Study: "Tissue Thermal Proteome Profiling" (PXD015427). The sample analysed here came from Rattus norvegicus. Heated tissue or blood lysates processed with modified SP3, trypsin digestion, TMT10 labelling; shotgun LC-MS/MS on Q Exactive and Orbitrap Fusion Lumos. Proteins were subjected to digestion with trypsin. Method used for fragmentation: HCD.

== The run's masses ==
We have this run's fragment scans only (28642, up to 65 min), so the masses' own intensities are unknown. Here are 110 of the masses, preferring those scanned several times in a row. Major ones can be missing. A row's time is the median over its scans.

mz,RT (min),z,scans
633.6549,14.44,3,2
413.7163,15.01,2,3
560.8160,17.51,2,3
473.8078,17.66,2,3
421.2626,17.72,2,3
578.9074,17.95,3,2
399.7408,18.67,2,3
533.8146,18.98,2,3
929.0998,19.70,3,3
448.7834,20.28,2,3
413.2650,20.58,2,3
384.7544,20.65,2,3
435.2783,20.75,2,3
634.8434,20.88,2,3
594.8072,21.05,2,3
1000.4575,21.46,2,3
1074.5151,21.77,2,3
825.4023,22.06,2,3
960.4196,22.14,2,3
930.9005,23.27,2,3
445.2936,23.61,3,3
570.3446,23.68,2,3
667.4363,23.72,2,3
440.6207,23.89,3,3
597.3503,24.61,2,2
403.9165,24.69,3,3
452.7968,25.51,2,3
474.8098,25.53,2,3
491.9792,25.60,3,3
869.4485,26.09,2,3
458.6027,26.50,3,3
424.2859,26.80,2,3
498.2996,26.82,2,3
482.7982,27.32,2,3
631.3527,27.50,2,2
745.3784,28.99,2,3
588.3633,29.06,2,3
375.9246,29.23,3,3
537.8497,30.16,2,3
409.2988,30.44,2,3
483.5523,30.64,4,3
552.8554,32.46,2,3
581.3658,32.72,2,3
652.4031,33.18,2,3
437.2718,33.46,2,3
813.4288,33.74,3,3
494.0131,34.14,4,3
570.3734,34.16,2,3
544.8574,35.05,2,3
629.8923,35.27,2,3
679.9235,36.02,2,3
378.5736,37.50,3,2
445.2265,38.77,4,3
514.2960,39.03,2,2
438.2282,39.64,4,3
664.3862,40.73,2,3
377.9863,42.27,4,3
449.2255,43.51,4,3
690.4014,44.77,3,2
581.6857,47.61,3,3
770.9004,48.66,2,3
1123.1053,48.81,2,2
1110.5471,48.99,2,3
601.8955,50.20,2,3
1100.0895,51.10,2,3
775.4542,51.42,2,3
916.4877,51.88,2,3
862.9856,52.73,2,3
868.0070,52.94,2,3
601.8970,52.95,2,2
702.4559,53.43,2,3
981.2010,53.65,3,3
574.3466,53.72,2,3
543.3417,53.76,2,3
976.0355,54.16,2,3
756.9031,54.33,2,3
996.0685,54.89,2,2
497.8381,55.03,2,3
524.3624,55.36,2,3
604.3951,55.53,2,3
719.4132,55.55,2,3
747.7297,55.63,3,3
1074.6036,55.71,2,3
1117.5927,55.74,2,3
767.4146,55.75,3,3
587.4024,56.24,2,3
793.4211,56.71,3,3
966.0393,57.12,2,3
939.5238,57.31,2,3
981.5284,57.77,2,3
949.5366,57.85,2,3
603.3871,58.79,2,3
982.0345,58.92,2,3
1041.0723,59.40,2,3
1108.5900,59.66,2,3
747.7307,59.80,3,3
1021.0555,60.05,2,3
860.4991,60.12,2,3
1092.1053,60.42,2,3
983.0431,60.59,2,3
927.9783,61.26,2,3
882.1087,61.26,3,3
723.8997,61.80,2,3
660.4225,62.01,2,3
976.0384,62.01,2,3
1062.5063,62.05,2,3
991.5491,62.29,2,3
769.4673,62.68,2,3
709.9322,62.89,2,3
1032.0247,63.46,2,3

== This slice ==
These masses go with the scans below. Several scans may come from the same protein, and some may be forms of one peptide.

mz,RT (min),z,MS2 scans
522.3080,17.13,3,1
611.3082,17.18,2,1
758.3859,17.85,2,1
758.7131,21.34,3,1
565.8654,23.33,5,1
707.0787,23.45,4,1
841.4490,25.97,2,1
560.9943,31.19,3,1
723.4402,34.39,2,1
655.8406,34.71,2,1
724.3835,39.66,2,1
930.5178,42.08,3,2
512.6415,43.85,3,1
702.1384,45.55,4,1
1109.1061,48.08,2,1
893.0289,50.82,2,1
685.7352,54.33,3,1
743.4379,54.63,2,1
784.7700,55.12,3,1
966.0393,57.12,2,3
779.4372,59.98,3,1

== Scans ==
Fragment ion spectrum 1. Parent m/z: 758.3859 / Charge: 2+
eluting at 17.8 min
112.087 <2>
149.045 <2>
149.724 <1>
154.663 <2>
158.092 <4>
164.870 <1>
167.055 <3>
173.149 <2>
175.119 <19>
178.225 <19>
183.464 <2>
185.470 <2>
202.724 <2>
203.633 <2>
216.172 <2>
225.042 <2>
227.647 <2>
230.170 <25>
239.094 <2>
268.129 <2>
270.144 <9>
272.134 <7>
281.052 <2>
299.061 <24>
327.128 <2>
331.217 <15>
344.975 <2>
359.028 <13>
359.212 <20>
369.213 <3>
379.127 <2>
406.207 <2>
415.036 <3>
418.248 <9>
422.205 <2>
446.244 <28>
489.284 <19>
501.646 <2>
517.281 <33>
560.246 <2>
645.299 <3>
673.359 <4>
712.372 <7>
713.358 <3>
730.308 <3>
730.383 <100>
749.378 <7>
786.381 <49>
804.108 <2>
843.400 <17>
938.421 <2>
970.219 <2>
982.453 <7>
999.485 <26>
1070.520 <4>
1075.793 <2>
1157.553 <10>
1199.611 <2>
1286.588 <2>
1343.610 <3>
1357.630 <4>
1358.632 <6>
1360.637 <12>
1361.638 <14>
First choice: [+229.1629]-ESAPGDGPSTVNR, probability 0.99
Fragment assignments: y7 at 730.38, b6 at 786.38, b3 at 517.28, b2 at 446.24, y10 at 999.49, cleaved tag at 230.17, b1 at 359.21, y1 at 175.12, b7 at 843.40, a1 at 331.22, y12 at 1157.55, a2 at 418.25, p-H2O++ at 749.38, y7-H2O at 712.37, y2-NH3 at 272.13, y10-NH3 at 982.45, y1-NH3 at 158.09, y11 at 1070.52, y6 at 673.36, y7-NH3 at 713.36, R-NH3 immonium at 112.09, internal-PGDG at 327.13

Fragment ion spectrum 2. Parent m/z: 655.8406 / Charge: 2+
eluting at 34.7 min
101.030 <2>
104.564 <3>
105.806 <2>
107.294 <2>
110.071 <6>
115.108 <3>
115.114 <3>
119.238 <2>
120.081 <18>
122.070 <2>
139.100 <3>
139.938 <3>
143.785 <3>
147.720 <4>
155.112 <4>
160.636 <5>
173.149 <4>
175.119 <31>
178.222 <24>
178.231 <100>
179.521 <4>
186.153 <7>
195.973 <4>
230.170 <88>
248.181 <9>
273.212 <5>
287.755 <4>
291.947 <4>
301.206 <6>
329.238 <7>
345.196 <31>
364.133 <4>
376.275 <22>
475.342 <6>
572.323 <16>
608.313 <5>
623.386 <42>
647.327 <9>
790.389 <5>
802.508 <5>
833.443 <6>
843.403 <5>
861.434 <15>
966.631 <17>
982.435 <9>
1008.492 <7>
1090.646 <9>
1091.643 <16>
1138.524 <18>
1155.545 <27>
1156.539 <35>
First choice: [+229.1629]-VNEMSAFQR, probability 0.99
Fragment assignments: cleaved tag at 230.17, y1 at 175.12, F immonium at 120.08, b3 at 572.32, b6 at 861.43, y8 at 982.44, p-NH3++ at 647.33, b1 at 329.24, b7 at 1008.49, b5 at 790.39, y5 at 608.31

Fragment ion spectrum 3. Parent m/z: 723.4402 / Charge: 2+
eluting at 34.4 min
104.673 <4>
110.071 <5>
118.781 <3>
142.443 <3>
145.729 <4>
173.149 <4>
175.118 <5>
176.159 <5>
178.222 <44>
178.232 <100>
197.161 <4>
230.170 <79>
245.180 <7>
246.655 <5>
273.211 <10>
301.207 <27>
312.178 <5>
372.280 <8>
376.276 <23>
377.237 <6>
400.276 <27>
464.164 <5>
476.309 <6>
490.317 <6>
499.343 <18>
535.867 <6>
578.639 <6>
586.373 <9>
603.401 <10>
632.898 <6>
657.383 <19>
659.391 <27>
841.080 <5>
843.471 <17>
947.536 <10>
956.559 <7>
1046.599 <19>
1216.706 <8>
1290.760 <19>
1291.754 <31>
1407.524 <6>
First choice: [+229.1629]-AVVSQELNK[+229.1629], probability 0.99
Fragment assignments: cleaved tag at 230.17, b1 at 301.21, b2 at 400.28, y1 at 376.28, y7 at 1046.60, b3 at 499.34, b6 at 843.47, y6 at 947.54, y3 at 603.40, a1 at 273.21, b4 at 586.37, a2 at 372.28, b7 at 956.56, y2 at 490.32

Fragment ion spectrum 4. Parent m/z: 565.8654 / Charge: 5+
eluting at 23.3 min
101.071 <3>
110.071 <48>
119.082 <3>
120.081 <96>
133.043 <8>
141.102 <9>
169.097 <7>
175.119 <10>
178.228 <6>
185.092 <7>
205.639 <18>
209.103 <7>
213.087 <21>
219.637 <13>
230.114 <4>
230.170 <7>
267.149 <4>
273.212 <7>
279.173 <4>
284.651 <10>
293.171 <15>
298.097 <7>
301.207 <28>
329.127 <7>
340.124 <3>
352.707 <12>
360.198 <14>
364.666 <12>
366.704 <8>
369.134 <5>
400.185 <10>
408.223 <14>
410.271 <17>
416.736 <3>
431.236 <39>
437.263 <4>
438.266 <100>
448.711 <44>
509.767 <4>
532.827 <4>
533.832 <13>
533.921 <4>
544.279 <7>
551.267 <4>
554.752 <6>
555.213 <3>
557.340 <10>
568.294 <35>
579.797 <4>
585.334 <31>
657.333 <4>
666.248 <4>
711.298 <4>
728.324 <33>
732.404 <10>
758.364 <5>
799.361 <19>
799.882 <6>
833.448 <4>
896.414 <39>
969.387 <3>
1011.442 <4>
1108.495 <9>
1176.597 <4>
First choice: [+229.1629]-AHFFTQGSAHSDTTPDPAC[+57.0215]HAANR, probability 0.99
Fragment assignments: b2 at 438.27, F immonium at 120.08, H immonium at 110.07, y8++ at 448.71, y8 at 896.41, y4 at 431.24, y5 at 568.29, y6 at 728.32, b3 at 585.33, b1 at 301.21, internal-PD at 213.09, y7 at 799.36, a2 at 410.27, b3++ at 293.17, b5-H2O++ at 408.22, y3 at 360.20, b2++ at 219.64, y6++ at 364.67, y1 at 175.12, y5++ at 284.65, b4 at 732.40, a3 at 557.34, y7++ at 400.19, internal-PA-CO at 141.10, y10 at 1108.50, C(cam) immonium at 133.04, b4++ at 366.70, cleaved tag at 230.17, internal-PD-CO at 185.09, a1 at 273.21, internal-C[+57.0215]H at 298.10, internal-PAC[+57.0215] at 329.13, b8-H2O++ at 544.28, internal-PA at 169.10, internal-AH at 209.10, y10++ at 554.75, b13-H2O++ at 799.88, b12++ at 758.36, internal-AC[+57.0215]H at 369.13, b5 at 833.45, b7++ at 509.77, b9 at 1176.60, y6-NH3 at 711.30, b9-H2O++ at 579.80, internal-TQ at 230.11, b10++ at 657.33, y9 at 1011.44, y5-NH3 at 551.27, Q immonium at 101.07, internal-HSD at 340.12

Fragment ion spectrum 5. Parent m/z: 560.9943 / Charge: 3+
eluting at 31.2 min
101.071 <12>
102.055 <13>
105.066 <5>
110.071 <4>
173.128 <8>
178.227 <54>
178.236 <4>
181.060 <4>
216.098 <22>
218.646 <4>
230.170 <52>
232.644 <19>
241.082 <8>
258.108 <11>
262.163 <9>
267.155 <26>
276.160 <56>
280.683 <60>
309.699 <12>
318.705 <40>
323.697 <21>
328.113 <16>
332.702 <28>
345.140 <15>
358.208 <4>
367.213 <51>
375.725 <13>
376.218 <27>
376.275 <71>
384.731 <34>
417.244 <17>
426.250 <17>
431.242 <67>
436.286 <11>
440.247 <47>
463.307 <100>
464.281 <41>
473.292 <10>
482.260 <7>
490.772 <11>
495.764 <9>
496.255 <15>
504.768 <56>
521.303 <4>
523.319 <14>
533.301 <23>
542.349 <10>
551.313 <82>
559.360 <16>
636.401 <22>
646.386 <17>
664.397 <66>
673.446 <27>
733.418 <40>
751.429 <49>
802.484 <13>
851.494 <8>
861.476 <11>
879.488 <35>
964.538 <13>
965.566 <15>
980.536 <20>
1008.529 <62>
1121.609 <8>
First choice: [+229.1629]-PHSISQELPSK[+229.1629], probability 0.99
Fragment assignments: y2 at 463.31, b3 at 551.31, y1 at 376.28, b6-H2O++ at 431.24, b4 at 664.40, b7 at 1008.53, y3++ at 280.68, b7++ at 504.77, b3++ at 276.16, cleaved tag at 230.17, b5-H2O++ at 367.21, b5 at 751.43, b6++ at 440.25, b2 at 464.28, b5-H2O at 733.42, b6 at 879.49, b4++ at 332.70, b5++ at 376.22, y4 at 673.45, b3-H2O++ at 267.16, b3-H2O at 533.30, internal-SQ at 216.10, a4 at 636.40, b4-H2O++ at 323.70, a7 at 980.54, b2++ at 232.64, b4-H2O at 646.39, b7-NH3++ at 496.26, internal-SQE at 345.14, a3 at 523.32, E immonium at 102.06, y5 at 802.48, Q immonium at 101.07, internal-QE at 258.11, a2 at 436.29, b6-H2O at 861.48, y3-H2O at 542.35, b7-H2O++ at 495.76, b8 at 1121.61, a6 at 851.49, H immonium at 110.07

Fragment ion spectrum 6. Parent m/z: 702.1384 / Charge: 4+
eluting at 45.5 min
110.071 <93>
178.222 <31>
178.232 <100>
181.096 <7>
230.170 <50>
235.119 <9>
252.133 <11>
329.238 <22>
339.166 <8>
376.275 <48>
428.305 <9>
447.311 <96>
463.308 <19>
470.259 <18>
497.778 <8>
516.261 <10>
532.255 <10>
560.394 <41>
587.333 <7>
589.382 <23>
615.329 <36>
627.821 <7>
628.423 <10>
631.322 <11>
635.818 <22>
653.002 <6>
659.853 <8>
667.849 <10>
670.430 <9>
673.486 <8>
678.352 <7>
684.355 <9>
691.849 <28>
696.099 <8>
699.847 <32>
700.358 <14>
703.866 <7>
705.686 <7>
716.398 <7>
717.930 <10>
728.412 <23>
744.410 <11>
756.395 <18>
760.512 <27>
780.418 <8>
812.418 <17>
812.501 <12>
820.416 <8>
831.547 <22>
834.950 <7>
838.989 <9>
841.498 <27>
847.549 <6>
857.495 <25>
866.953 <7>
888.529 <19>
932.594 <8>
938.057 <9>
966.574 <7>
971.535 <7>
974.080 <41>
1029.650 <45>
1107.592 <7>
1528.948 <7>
First choice: [+229.1629]-DGNVLLH[+15.9949]EM[+15.9949]QIQHPTASLIAK[+229.1629], probability 0.35; alternatively [+229.1629]-DGNVLLH[+15.9949]EM[+15.9949]QIQHPTASIIAK[+229.1629], probability 0.35; alternatively [+229.1629]-DGNVLLHEM[+15.9949]QIQH[+15.9949]PTASLIAK[+229.1629], probability 0.05
Fragment assignments for the leading candidate: y2 at 447.31, H immonium at 110.07, cleaved tag at 230.17, y1 at 376.28, y8 at 1029.65, y3 at 560.39, b4 at 615.33, b10++ at 699.85, y5 at 760.51, b6 at 841.50, b5 at 728.41, b9++ at 635.82, y6 at 831.55, b11++ at 756.40, internal-PTASL at 470.26, b3 at 516.26, internal-HP at 235.12, b12++ at 820.42, b7++ at 497.78, y7 at 932.59, y4 at 673.49, a4 at 587.33

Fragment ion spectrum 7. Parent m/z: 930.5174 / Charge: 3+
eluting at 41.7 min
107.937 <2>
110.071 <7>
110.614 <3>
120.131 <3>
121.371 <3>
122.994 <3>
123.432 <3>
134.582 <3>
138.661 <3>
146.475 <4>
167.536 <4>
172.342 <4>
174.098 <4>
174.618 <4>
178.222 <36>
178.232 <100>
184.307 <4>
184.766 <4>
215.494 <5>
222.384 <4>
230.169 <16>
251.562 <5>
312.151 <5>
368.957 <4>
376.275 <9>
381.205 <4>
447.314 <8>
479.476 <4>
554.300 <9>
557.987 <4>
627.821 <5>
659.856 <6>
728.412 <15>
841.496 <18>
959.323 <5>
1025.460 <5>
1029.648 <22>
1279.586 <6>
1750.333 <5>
First choice: [+229.1629]-DGNVLLHEM[+15.9949]QIQHPTASLIAK[+229.1629], probability 0.65; alternatively [+229.1629]-DGNVLLHEM[+15.9949]QIQHPTASIIAK[+229.1629], probability 0.25
Fragment assignments for the leading candidate: y8 at 1029.65, b6 at 841.50, cleaved tag at 230.17, b5 at 728.41, y1 at 376.28, b8++ at 554.30, y2 at 447.31, H immonium at 110.07, b9++ at 627.82

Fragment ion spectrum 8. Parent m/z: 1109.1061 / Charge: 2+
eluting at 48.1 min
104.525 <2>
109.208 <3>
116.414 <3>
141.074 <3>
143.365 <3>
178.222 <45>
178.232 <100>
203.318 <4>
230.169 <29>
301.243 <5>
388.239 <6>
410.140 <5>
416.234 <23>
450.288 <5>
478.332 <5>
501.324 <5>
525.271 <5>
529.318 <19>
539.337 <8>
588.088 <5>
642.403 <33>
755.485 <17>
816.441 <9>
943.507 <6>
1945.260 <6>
First choice: [+229.1629]-GEILIGGQNVTM[+15.9949]GYYK[+229.1629], probability 0.90
Fragment assignments: b4 at 642.40, cleaved tag at 230.17, b2 at 416.23, b3 at 529.32, b5 at 755.49, y2 at 539.34, a2 at 388.24, y6-CH4SO at 943.51, a3 at 501.32

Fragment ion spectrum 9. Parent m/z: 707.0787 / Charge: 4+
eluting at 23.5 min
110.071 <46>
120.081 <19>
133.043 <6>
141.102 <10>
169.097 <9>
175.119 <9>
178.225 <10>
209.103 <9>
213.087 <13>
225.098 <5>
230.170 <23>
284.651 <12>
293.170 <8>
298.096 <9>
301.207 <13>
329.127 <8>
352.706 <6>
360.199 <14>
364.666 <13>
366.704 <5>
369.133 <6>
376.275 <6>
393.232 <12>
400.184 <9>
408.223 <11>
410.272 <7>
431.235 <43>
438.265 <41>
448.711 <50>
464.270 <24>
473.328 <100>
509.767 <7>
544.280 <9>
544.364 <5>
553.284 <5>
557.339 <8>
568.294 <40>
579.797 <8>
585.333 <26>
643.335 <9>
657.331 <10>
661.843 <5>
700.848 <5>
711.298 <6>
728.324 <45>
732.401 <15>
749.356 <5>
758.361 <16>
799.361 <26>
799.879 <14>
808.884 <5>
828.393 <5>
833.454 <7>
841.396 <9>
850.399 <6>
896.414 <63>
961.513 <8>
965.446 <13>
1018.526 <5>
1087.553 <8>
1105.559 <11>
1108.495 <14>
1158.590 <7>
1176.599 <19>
The same neutral mass as scan 4, at another charge and at about the same time. Recurring here: that scan's y5++, y6, y6++, y7, y7++, y8, y8++ and y10.
First choice: [+229.1629]-AHFFTQGSAHSDTTPDPAC[+57.0215]HAANR, probability 0.99
Fragment assignments: y8 at 896.41, y8++ at 448.71, H immonium at 110.07, y6 at 728.32, y4 at 431.24, b2 at 438.27, y5 at 568.29, y7 at 799.36, b3 at 585.33, cleaved tag at 230.17, F immonium at 120.08, b9 at 1176.60, b12++ at 758.36, b4 at 732.40, y3 at 360.20, y10 at 1108.50, b13-H2O++ at 799.88, b16++ at 965.45, b1 at 301.21, internal-PD at 213.09, y6++ at 364.67, y5++ at 284.65, b5-H2O++ at 408.22, b8 at 1105.56, b10++ at 657.33, internal-PA-CO at 141.10, y7++ at 400.18, internal-C[+57.0215]H at 298.10, internal-PA at 169.10, y1 at 175.12, internal-AH at 209.10, b8-H2O++ at 544.28, b6 at 961.51, internal-PAC[+57.0215] at 329.13, b9-H2O++ at 579.80, b3++ at 293.17, b8-H2O at 1087.55, a3 at 557.34, b5 at 833.45, b7++ at 509.77, b9-H2O at 1158.59, a2 at 410.27, C(cam) immonium at 133.04, y6-NH3 at 711.30, b14-H2O++ at 850.40, internal-AC[+57.0215]H at 369.13, b13++ at 808.88, internal-HS at 225.10, b11++ at 700.85, b4++ at 366.70, b7 at 1018.53, b8++ at 553.28, b12-H2O++ at 749.36

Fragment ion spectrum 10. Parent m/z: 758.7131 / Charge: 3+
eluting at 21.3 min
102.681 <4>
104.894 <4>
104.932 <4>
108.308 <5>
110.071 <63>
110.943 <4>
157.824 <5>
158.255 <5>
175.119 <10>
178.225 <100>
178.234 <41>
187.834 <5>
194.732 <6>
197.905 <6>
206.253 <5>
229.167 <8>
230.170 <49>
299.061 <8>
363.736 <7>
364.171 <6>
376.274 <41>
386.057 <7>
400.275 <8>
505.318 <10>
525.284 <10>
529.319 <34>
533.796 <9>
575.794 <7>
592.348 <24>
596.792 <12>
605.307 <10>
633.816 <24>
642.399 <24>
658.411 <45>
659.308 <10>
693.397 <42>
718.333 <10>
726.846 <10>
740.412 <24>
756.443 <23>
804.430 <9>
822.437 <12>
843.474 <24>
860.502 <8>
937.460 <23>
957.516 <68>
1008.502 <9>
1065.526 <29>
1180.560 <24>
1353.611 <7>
First choice: [+42.0106]-K[+229.1629]ELNSNHDGADETSEK[+229.1629], probability 0.99
Fragment assignments: b6 at 957.52, H immonium at 110.07, cleaved tag at 230.17, y4 at 693.40, y1 at 376.27, b2 at 529.32, y8 at 1065.53, b5 at 843.47, y9 at 1180.56, y3 at 592.35, b9++ at 633.82, b3 at 642.40, b4 at 756.44, y6 at 937.46, y5 at 822.44, b8-NH3++ at 596.79, y2 at 505.32, b11++ at 726.85, b8++ at 605.31, y10++ at 659.31, b11-NH3++ at 718.33, y7 at 1008.50, y5-H2O at 804.43, b1 at 400.28

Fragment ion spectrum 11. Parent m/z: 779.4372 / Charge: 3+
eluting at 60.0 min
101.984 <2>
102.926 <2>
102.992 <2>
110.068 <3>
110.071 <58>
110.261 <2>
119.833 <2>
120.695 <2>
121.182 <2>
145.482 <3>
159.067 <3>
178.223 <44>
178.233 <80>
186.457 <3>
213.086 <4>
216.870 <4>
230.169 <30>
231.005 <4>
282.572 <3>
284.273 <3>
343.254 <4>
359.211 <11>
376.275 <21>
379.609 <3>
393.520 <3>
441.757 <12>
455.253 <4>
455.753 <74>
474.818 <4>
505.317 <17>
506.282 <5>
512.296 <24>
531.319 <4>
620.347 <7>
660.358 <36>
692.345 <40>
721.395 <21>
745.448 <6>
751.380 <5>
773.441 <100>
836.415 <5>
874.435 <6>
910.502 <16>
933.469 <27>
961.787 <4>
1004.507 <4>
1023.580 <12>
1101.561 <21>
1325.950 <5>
First choice: [+229.1629]-GLMELHLVLPAPDTDEK[+229.1629], probability 0.98
Fragment assignments: b5 at 773.44, b6++ at 455.75, H immonium at 110.07, b4 at 660.36, cleaved tag at 230.17, y6 at 933.47, b7++ at 512.30, y1 at 376.28, y4 at 721.40, y8 at 1101.56, y2 at 505.32, b6 at 910.50, b7 at 1023.58, y3 at 620.35, a5 at 745.45, y5 at 836.42, y7 at 1004.51, internal-PD at 213.09, b3 at 531.32

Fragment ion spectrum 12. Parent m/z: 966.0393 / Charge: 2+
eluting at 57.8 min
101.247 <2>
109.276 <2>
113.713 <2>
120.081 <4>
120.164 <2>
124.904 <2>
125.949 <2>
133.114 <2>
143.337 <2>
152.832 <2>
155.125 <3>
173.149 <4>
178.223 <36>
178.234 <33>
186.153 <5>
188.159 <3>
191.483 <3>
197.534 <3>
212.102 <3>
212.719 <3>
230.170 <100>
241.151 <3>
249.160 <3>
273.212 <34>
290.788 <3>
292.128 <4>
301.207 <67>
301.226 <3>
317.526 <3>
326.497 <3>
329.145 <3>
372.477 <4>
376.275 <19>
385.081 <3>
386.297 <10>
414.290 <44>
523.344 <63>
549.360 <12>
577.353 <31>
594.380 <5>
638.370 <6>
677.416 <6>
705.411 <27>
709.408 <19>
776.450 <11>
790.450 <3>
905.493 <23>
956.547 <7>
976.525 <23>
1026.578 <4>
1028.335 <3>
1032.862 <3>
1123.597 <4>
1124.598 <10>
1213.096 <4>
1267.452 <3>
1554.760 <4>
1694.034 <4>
First choice: [+229.1629]-ALYQAEAFVADFK[+229.1629], probability 0.99
Fragment assignments: cleaved tag at 230.17, b1 at 301.21, y2 at 523.34, b2 at 414.29, a1 at 273.21, b3 at 577.35, b4 at 705.41, b7 at 976.53, b6 at 905.49, y1 at 376.28, y4 at 709.41, a3 at 549.36, b5 at 776.45, a2 at 386.30, a4 at 677.42, y3 at 638.37, b8 at 1123.60, F immonium at 120.08, y7 at 1026.58, internal-YQ at 292.13, internal-QAE at 329.15

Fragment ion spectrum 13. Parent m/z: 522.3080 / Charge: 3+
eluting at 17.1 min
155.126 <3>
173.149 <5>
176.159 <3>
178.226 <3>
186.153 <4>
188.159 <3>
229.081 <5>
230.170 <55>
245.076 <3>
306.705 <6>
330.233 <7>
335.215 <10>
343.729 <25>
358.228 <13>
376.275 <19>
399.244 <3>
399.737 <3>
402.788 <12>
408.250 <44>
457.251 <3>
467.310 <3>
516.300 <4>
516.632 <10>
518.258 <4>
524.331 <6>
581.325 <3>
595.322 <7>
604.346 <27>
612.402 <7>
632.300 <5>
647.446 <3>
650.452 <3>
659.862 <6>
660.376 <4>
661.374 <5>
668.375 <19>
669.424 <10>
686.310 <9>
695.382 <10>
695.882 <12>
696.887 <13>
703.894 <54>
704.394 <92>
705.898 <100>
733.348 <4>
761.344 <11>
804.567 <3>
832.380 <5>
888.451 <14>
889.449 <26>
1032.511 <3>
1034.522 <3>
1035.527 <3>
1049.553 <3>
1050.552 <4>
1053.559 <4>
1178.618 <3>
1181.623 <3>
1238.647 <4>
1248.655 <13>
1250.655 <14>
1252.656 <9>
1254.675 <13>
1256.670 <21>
First choice: [+229.1629]-QC[+57.0215]NEAK[+229.1629]K[+229.1629], probability 0.99
Fragment assignments: cleaved tag at 230.17, y6++ at 604.35, y1 at 376.28, b1 at 358.23, y3++ at 402.79, b4 at 761.34, p-NH3+++ at 516.63, a1 at 330.23, b6++ at 595.32, y5++ at 524.33, b3 at 632.30, b5 at 832.38, b2 at 518.26, a4 at 733.35, p-H2O+++ at 516.30, y4++ at 467.31, y3 at 804.57

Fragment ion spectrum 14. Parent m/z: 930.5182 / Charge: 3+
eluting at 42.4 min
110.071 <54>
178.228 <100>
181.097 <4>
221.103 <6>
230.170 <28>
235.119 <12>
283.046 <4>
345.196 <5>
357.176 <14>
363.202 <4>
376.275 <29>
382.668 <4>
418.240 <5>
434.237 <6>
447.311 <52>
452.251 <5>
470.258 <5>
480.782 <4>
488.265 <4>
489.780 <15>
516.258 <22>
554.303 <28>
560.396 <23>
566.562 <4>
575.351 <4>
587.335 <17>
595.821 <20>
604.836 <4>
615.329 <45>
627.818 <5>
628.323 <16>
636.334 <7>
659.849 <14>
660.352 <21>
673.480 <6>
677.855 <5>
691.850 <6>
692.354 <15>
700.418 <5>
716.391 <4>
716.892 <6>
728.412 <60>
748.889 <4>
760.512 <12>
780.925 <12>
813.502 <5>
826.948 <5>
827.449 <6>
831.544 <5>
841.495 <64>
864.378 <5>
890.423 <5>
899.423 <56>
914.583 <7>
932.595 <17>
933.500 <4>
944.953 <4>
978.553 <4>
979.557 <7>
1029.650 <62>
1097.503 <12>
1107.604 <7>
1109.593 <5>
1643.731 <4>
First choice: [+229.1629]-DGNVLLHEM[+15.9949]QIQHPTASLIAK[+229.1629], probability 0.70; alternatively [+229.1629]-DGNVLLHEM[+15.9949]QIQHPTASIIAK[+229.1629], probability 0.25
Fragment assignments for the leading candidate: b6 at 841.50, y8 at 1029.65, b5 at 728.41, H immonium at 110.07, y2 at 447.31, b4 at 615.33, y1 at 376.28, cleaved tag at 230.17, b8++ at 554.30, y3 at 560.40, b3 at 516.26, a4 at 587.34, y7 at 932.60, b7++ at 489.78, internal-PTAS at 357.18, y5 at 760.51, internal-HP at 235.12, y7-H2O at 914.58, b8 at 1107.60, b10++ at 691.85, y4 at 673.48, internal-PTASL at 470.26, y6 at 831.54, a5 at 700.42, b9++ at 627.82, a6 at 813.50, b1 at 345.20, b7 at 978.55, a3 at 488.27

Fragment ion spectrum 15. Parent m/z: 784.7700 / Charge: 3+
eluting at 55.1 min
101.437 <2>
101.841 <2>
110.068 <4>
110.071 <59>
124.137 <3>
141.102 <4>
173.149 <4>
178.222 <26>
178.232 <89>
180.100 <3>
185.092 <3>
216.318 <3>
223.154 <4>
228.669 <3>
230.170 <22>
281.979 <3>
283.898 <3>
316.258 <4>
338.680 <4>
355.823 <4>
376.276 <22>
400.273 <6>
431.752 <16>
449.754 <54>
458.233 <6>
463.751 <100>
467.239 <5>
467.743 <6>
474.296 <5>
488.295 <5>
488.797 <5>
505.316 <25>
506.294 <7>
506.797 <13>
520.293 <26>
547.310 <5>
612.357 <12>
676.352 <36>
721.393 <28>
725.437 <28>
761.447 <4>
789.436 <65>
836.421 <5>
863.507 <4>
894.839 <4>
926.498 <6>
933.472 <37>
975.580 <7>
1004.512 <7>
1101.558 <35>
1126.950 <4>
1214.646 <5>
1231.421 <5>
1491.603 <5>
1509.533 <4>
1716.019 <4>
Relative to scan 11, the neutral mass is about 16.00 Da heavier. Shared peaks include scan 11's y1, y2, y4, y5, y6, y7 and y8. Shifted by that mass, divided by the ion's charge: scan 11's b3 to 547.31, b4 to 676.35, b5 to 789.44, b6 to 926.50, b6++ to 463.75.
First choice: [+229.1629]-GLM[+15.9949]ELHLVLPAPDTDEK[+229.1629], probability 0.99
Fragment assignments: b6++ at 463.75, b5 at 789.44, H immonium at 110.07, y6 at 933.47, b4 at 676.35, y8 at 1101.56, b5-CH4SO at 725.44, y4 at 721.39, b7++ at 520.29, y2 at 505.32, y1 at 376.28, cleaved tag at 230.17, b4-CH4SO at 612.36, b7-CH4SO at 975.58, y7 at 1004.51, b6 at 926.50, b2 at 400.27, y6-H2O++ at 458.23, y5 at 836.42, b3 at 547.31, y2-NH3 at 488.30, y9 at 1214.65, y6++ at 467.24

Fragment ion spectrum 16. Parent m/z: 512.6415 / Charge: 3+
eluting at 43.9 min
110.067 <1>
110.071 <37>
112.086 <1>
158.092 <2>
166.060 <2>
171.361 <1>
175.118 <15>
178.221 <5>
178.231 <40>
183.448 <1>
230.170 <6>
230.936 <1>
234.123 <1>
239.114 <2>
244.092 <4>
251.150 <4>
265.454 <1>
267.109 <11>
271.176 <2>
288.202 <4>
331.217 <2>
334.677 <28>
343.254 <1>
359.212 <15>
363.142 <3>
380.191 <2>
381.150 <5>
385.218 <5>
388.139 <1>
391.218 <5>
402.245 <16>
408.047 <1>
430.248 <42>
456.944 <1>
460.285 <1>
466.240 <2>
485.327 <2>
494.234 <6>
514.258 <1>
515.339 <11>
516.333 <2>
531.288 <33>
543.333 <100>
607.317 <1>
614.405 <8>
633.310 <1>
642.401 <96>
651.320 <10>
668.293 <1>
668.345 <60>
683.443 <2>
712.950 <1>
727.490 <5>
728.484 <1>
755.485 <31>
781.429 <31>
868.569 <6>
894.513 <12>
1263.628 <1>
First choice: [+229.1629]-EALVIIHENIR, probability 0.99
Fragment assignments: b3 at 543.33, b4 at 642.40, y5 at 668.35, b2 at 430.25, H immonium at 110.07, y4 at 531.29, y6 at 781.43, b5 at 755.49, y5++ at 334.68, y3 at 402.25, b1 at 359.21, y1 at 175.12, y7 at 894.51, a3 at 515.34, internal-HE at 267.11, y5-NH3 at 651.32, a4 at 614.41, cleaved tag at 230.17, b6 at 868.57, internal-IHEN at 494.23, internal-HEN at 381.15, y3-NH3 at 385.22, a5 at 727.49, y6++ at 391.22, internal-IH at 251.15, y2 at 288.20, internal-EN at 244.09, internal-HEN-H2O at 363.14, y1-NH3 at 158.09, internal-HE-CO at 239.11, internal-IHE at 380.19, a1 at 331.22, y2-NH3 at 271.18, y4-NH3 at 514.26, R-NH3 immonium at 112.09

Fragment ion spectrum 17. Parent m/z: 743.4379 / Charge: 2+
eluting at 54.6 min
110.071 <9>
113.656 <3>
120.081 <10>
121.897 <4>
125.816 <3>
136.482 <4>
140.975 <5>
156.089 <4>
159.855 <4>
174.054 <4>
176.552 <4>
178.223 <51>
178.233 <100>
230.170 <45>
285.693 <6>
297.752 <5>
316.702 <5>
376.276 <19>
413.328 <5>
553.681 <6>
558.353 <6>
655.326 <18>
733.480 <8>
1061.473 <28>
First choice: no peptide assigned

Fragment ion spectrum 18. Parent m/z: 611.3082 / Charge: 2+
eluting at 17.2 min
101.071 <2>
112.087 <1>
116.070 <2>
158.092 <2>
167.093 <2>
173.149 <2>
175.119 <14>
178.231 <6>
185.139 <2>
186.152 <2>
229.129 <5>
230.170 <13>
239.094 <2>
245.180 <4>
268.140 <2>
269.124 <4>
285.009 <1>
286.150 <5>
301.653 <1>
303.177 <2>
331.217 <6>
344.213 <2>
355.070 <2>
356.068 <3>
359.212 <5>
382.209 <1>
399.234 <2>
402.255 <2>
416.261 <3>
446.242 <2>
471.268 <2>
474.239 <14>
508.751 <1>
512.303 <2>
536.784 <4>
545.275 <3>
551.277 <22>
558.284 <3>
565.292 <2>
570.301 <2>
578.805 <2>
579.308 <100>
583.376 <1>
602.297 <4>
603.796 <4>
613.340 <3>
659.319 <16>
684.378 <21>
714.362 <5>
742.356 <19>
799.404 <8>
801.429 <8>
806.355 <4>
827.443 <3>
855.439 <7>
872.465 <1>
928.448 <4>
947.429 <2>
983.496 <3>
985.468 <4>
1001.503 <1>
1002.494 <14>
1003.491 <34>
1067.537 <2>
First choice: [+229.1629]-EDAGGM[+15.9949]IQR, probability 0.99
Fragment assignments: p-CH4SO++ at 579.31, y7-CH4SO at 684.38, b6-CH4SO at 742.36, b5 at 659.32, y1 at 175.12, b2 at 474.24, cleaved tag at 230.17, y8-CH4SO at 799.40, b7-CH4SO at 855.44, a1 at 331.22, b1 at 359.21, y2-NH3 at 286.15, b6 at 806.36, b4 at 602.30, b8-CH4SO at 983.50, b3 at 545.28, y6-CH4SO at 613.34, y3 at 416.26, y1-NH3 at 158.09, a2 at 446.24, y2 at 303.18, Q immonium at 101.07, y3-NH3 at 399.23, R-NH3 immonium at 112.09

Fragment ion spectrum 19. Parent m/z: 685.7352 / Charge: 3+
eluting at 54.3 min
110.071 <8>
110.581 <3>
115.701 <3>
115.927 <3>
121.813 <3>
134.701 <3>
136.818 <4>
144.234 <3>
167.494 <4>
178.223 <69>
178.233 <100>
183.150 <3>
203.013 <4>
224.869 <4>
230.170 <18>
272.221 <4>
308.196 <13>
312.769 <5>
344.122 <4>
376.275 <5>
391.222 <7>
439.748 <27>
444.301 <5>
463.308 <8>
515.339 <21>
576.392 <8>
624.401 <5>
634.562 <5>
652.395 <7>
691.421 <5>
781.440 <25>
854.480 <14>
First choice: [+229.1629]-LTAHEPPLLYDLSK[+229.1629], probability 0.99
Fragment assignments: b6++ at 439.75, b5 at 781.44, b3 at 515.34, cleaved tag at 230.17, y5 at 854.48, internal-PPL at 308.20, H immonium at 110.07, y2 at 463.31, y3 at 576.39, b5++ at 391.22, b4 at 652.40, a4 at 624.40, y1 at 376.28, b2 at 444.30, y4 at 691.42

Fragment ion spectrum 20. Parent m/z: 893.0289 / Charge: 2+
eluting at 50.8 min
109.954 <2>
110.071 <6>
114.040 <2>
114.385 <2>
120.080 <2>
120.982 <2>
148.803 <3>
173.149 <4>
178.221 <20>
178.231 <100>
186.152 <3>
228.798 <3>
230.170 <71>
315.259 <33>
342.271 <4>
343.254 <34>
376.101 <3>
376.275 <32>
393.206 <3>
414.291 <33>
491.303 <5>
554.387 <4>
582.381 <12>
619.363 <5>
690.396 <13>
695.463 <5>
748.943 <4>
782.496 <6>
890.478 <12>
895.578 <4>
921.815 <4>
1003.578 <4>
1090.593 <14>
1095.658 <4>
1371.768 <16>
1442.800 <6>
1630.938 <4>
First choice: [+229.1629]-IAPALSIAEAQDK[+229.1629], probability 0.99
Fragment assignments: cleaved tag at 230.17, b1 at 343.25, b2 at 414.29, a1 at 315.26, y1 at 376.28, y11 at 1371.77, y8 at 1090.59, y4 at 690.40, y6 at 890.48, b4 at 582.38, y12 at 1442.80, b6 at 782.50, y2 at 491.30, y3 at 619.36, b5 at 695.46, b9 at 1095.66, b7 at 895.58, a4 at 554.39

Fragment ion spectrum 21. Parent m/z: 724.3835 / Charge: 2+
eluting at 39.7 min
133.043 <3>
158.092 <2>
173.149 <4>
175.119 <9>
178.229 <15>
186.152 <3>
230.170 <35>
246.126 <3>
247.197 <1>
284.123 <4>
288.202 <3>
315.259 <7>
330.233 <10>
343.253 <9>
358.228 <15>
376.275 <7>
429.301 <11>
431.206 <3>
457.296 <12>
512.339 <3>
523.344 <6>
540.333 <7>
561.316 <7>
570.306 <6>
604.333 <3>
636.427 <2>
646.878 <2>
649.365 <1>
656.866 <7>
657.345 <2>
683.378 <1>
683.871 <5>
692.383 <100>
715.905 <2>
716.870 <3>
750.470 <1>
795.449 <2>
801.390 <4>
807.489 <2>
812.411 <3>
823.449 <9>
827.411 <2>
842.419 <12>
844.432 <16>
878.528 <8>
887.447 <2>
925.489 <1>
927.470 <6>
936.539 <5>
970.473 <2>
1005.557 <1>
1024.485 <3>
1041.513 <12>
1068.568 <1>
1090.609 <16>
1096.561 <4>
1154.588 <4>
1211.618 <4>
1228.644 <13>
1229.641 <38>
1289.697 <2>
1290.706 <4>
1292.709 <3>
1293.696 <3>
First choice: [+229.1629]-LNM[+15.9949]PGELC[+57.0215]IR, probability 0.99
Fragment assignments: p-CH4SO++ at 692.38, cleaved tag at 230.17, y7 at 844.43, b2 at 457.30, y9-CH4SO at 1041.51, a2 at 429.30, b6-CH4SO at 823.45, b1 at 343.25, y1 at 175.12, a1 at 315.26, y4 at 561.32, b3-CH4SO at 540.33, y8-CH4SO at 927.47, b7-CH4SO at 936.54, b8-CH4SO at 1096.56, b3 at 604.33, y3-NH3 at 431.21, C(cam) immonium at 133.04, y2 at 288.20, b6 at 887.45, y7-NH3 at 827.41, y1-NH3 at 158.09, b4-H2O at 683.38
Likely co-fragmented peptide: [+229.1629]-QPDAGNIFK[+229.1629] (2+, m/z 724.42): y1 at 376.28, y2 at 523.34, b3 at 570.31, y3 at 636.43, y4 at 750.47, y5 at 807.49, b6 at 812.41, y6 at 878.53, b7 at 925.49, y8 at 1090.61

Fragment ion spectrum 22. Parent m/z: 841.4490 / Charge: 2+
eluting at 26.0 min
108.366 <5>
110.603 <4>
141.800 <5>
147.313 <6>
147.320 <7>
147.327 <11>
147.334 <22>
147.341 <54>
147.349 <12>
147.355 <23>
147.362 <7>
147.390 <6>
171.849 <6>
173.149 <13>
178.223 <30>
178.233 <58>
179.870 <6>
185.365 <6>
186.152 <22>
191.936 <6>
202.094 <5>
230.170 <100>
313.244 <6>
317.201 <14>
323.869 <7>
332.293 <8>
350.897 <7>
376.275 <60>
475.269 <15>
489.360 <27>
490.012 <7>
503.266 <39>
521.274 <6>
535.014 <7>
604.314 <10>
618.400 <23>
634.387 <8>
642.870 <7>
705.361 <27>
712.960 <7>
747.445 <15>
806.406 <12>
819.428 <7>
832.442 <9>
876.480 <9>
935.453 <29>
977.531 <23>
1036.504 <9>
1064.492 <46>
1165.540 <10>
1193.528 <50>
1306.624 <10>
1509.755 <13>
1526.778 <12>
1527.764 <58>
First choice: [+229.1629]-SGETTTEEEIK[+229.1629], probability 0.99
Fragment assignments: cleaved tag at 230.17, y1 at 376.28, b9 at 1193.53, b8 at 1064.49, b3 at 503.27, b7 at 935.45, y2 at 489.36, b5 at 705.36, y3 at 618.40, y6 at 977.53, y4 at 747.45, a3 at 475.27, b1 at 317.20, b6 at 806.41, b10 at 1306.62, b4 at 604.31, a9 at 1165.54, p-H2O++ at 832.44, y5 at 876.48, a8 at 1036.50

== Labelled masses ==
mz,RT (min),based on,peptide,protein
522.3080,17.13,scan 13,[+229.1629]-QC[+57.0215]NEAK[+229.1629]K[+229.1629],Serpina3k
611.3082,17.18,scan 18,[+229.1629]-EDAGGM[+15.9949]IQR,Gcn1
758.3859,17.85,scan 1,[+229.1629]-ESAPGDGPSTVNR,Ubap2
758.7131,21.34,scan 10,[+42.0106]-K[+229.1629]ELNSNHDGADETSEK[+229.1629],Set (or a close relative)
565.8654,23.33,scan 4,[+229.1629]-AHFFTQGSAHSDTTPDPAC[+57.0215]HAANR,Arsa
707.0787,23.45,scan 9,[+229.1629]-AHFFTQGSAHSDTTPDPAC[+57.0215]HAANR,Arsa
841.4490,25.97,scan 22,[+229.1629]-SGETTTEEEIK[+229.1629],Acsf2
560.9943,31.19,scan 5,[+229.1629]-PHSISQELPSK[+229.1629],Ubap2
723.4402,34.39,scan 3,[+229.1629]-AVVSQELNK[+229.1629],Snx19
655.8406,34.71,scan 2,[+229.1629]-VNEMSAFQR,Acsl3
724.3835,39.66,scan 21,[+229.1629]-LNM[+15.9949]PGELC[+57.0215]IR,Acsf2
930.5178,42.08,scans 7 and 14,[+229.1629]-DGNVLLHEM[+15.9949]QIQHPTASLIAK[+229.1629] (I or L uncertain),Cct6a
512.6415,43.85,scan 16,[+229.1629]-EALVIIHENIR,Acsf2
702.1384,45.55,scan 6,[+229.1629]-DGNVLLH[+15.9949]EM[+15.9949]QIQHPTASLIAK[+229.1629] (only a guess),"Cct6a, if the peptide is right"
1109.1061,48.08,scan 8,[+229.1629]-GEILIGGQNVTM[+15.9949]GYYK[+229.1629],Acsl3
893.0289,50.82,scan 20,[+229.1629]-IAPALSIAEAQDK[+229.1629],Snx19
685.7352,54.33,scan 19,[+229.1629]-LTAHEPPLLYDLSK[+229.1629],Arsa
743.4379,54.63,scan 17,unknown,-
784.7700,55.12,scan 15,[+229.1629]-GLM[+15.9949]ELHLVLPAPDTDEK[+229.1629],Gcn1
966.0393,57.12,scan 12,[+229.1629]-ALYQAEAFVADFK[+229.1629],Serpina3k
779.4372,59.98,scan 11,[+229.1629]-GLMELHLVLPAPDTDEK[+229.1629],Gcn1

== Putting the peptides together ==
- Scans 1 and 5: 2 peptides of Ubiquitin-associated protein 2 (Ubap2, A0A0G2JYI7). These scans cover residues 250-260 and 486-498 of its 1147 residues.
- Scans 2 and 8: 2 peptides of Fatty acid CoA ligase Acsl3 (Acsl3, Q63151). These scans cover residues 398-406 and 526-541 of its 720 residues.
- Scans 3 and 20: 2 peptides of Sorting nexin 19 (Snx19, D3ZXB9). These scans cover residues 737-749 and 808-816 of its 997 residues.
- Scans 4, 9 and 19: 2 peptides of Arylsulfatase A (Arsa, F7FF93). These scans cover residues 396-433 of its 507 residues.
- Scans 11, 15 and 18: 2 peptides of Stalled ribosome sensor GCN1 (Gcn1, F1LRI5). These scans cover residues 1105-1121 and 1372-1380 of its 2671 residues.
- Scans 12 and 13: 2 peptides of Serine protease inhibitor A3K (Serpina3k, P05545). These scans cover residues 155-174 of its 416 residues.
- Scans 16, 21 and 22: 3 peptides of Medium-chain acyl-CoA ligase ACSF2, mitochondrial (Acsf2, Q499N5). These scans cover residues 89-99, 455-464 and 560-570 of its 615 residues.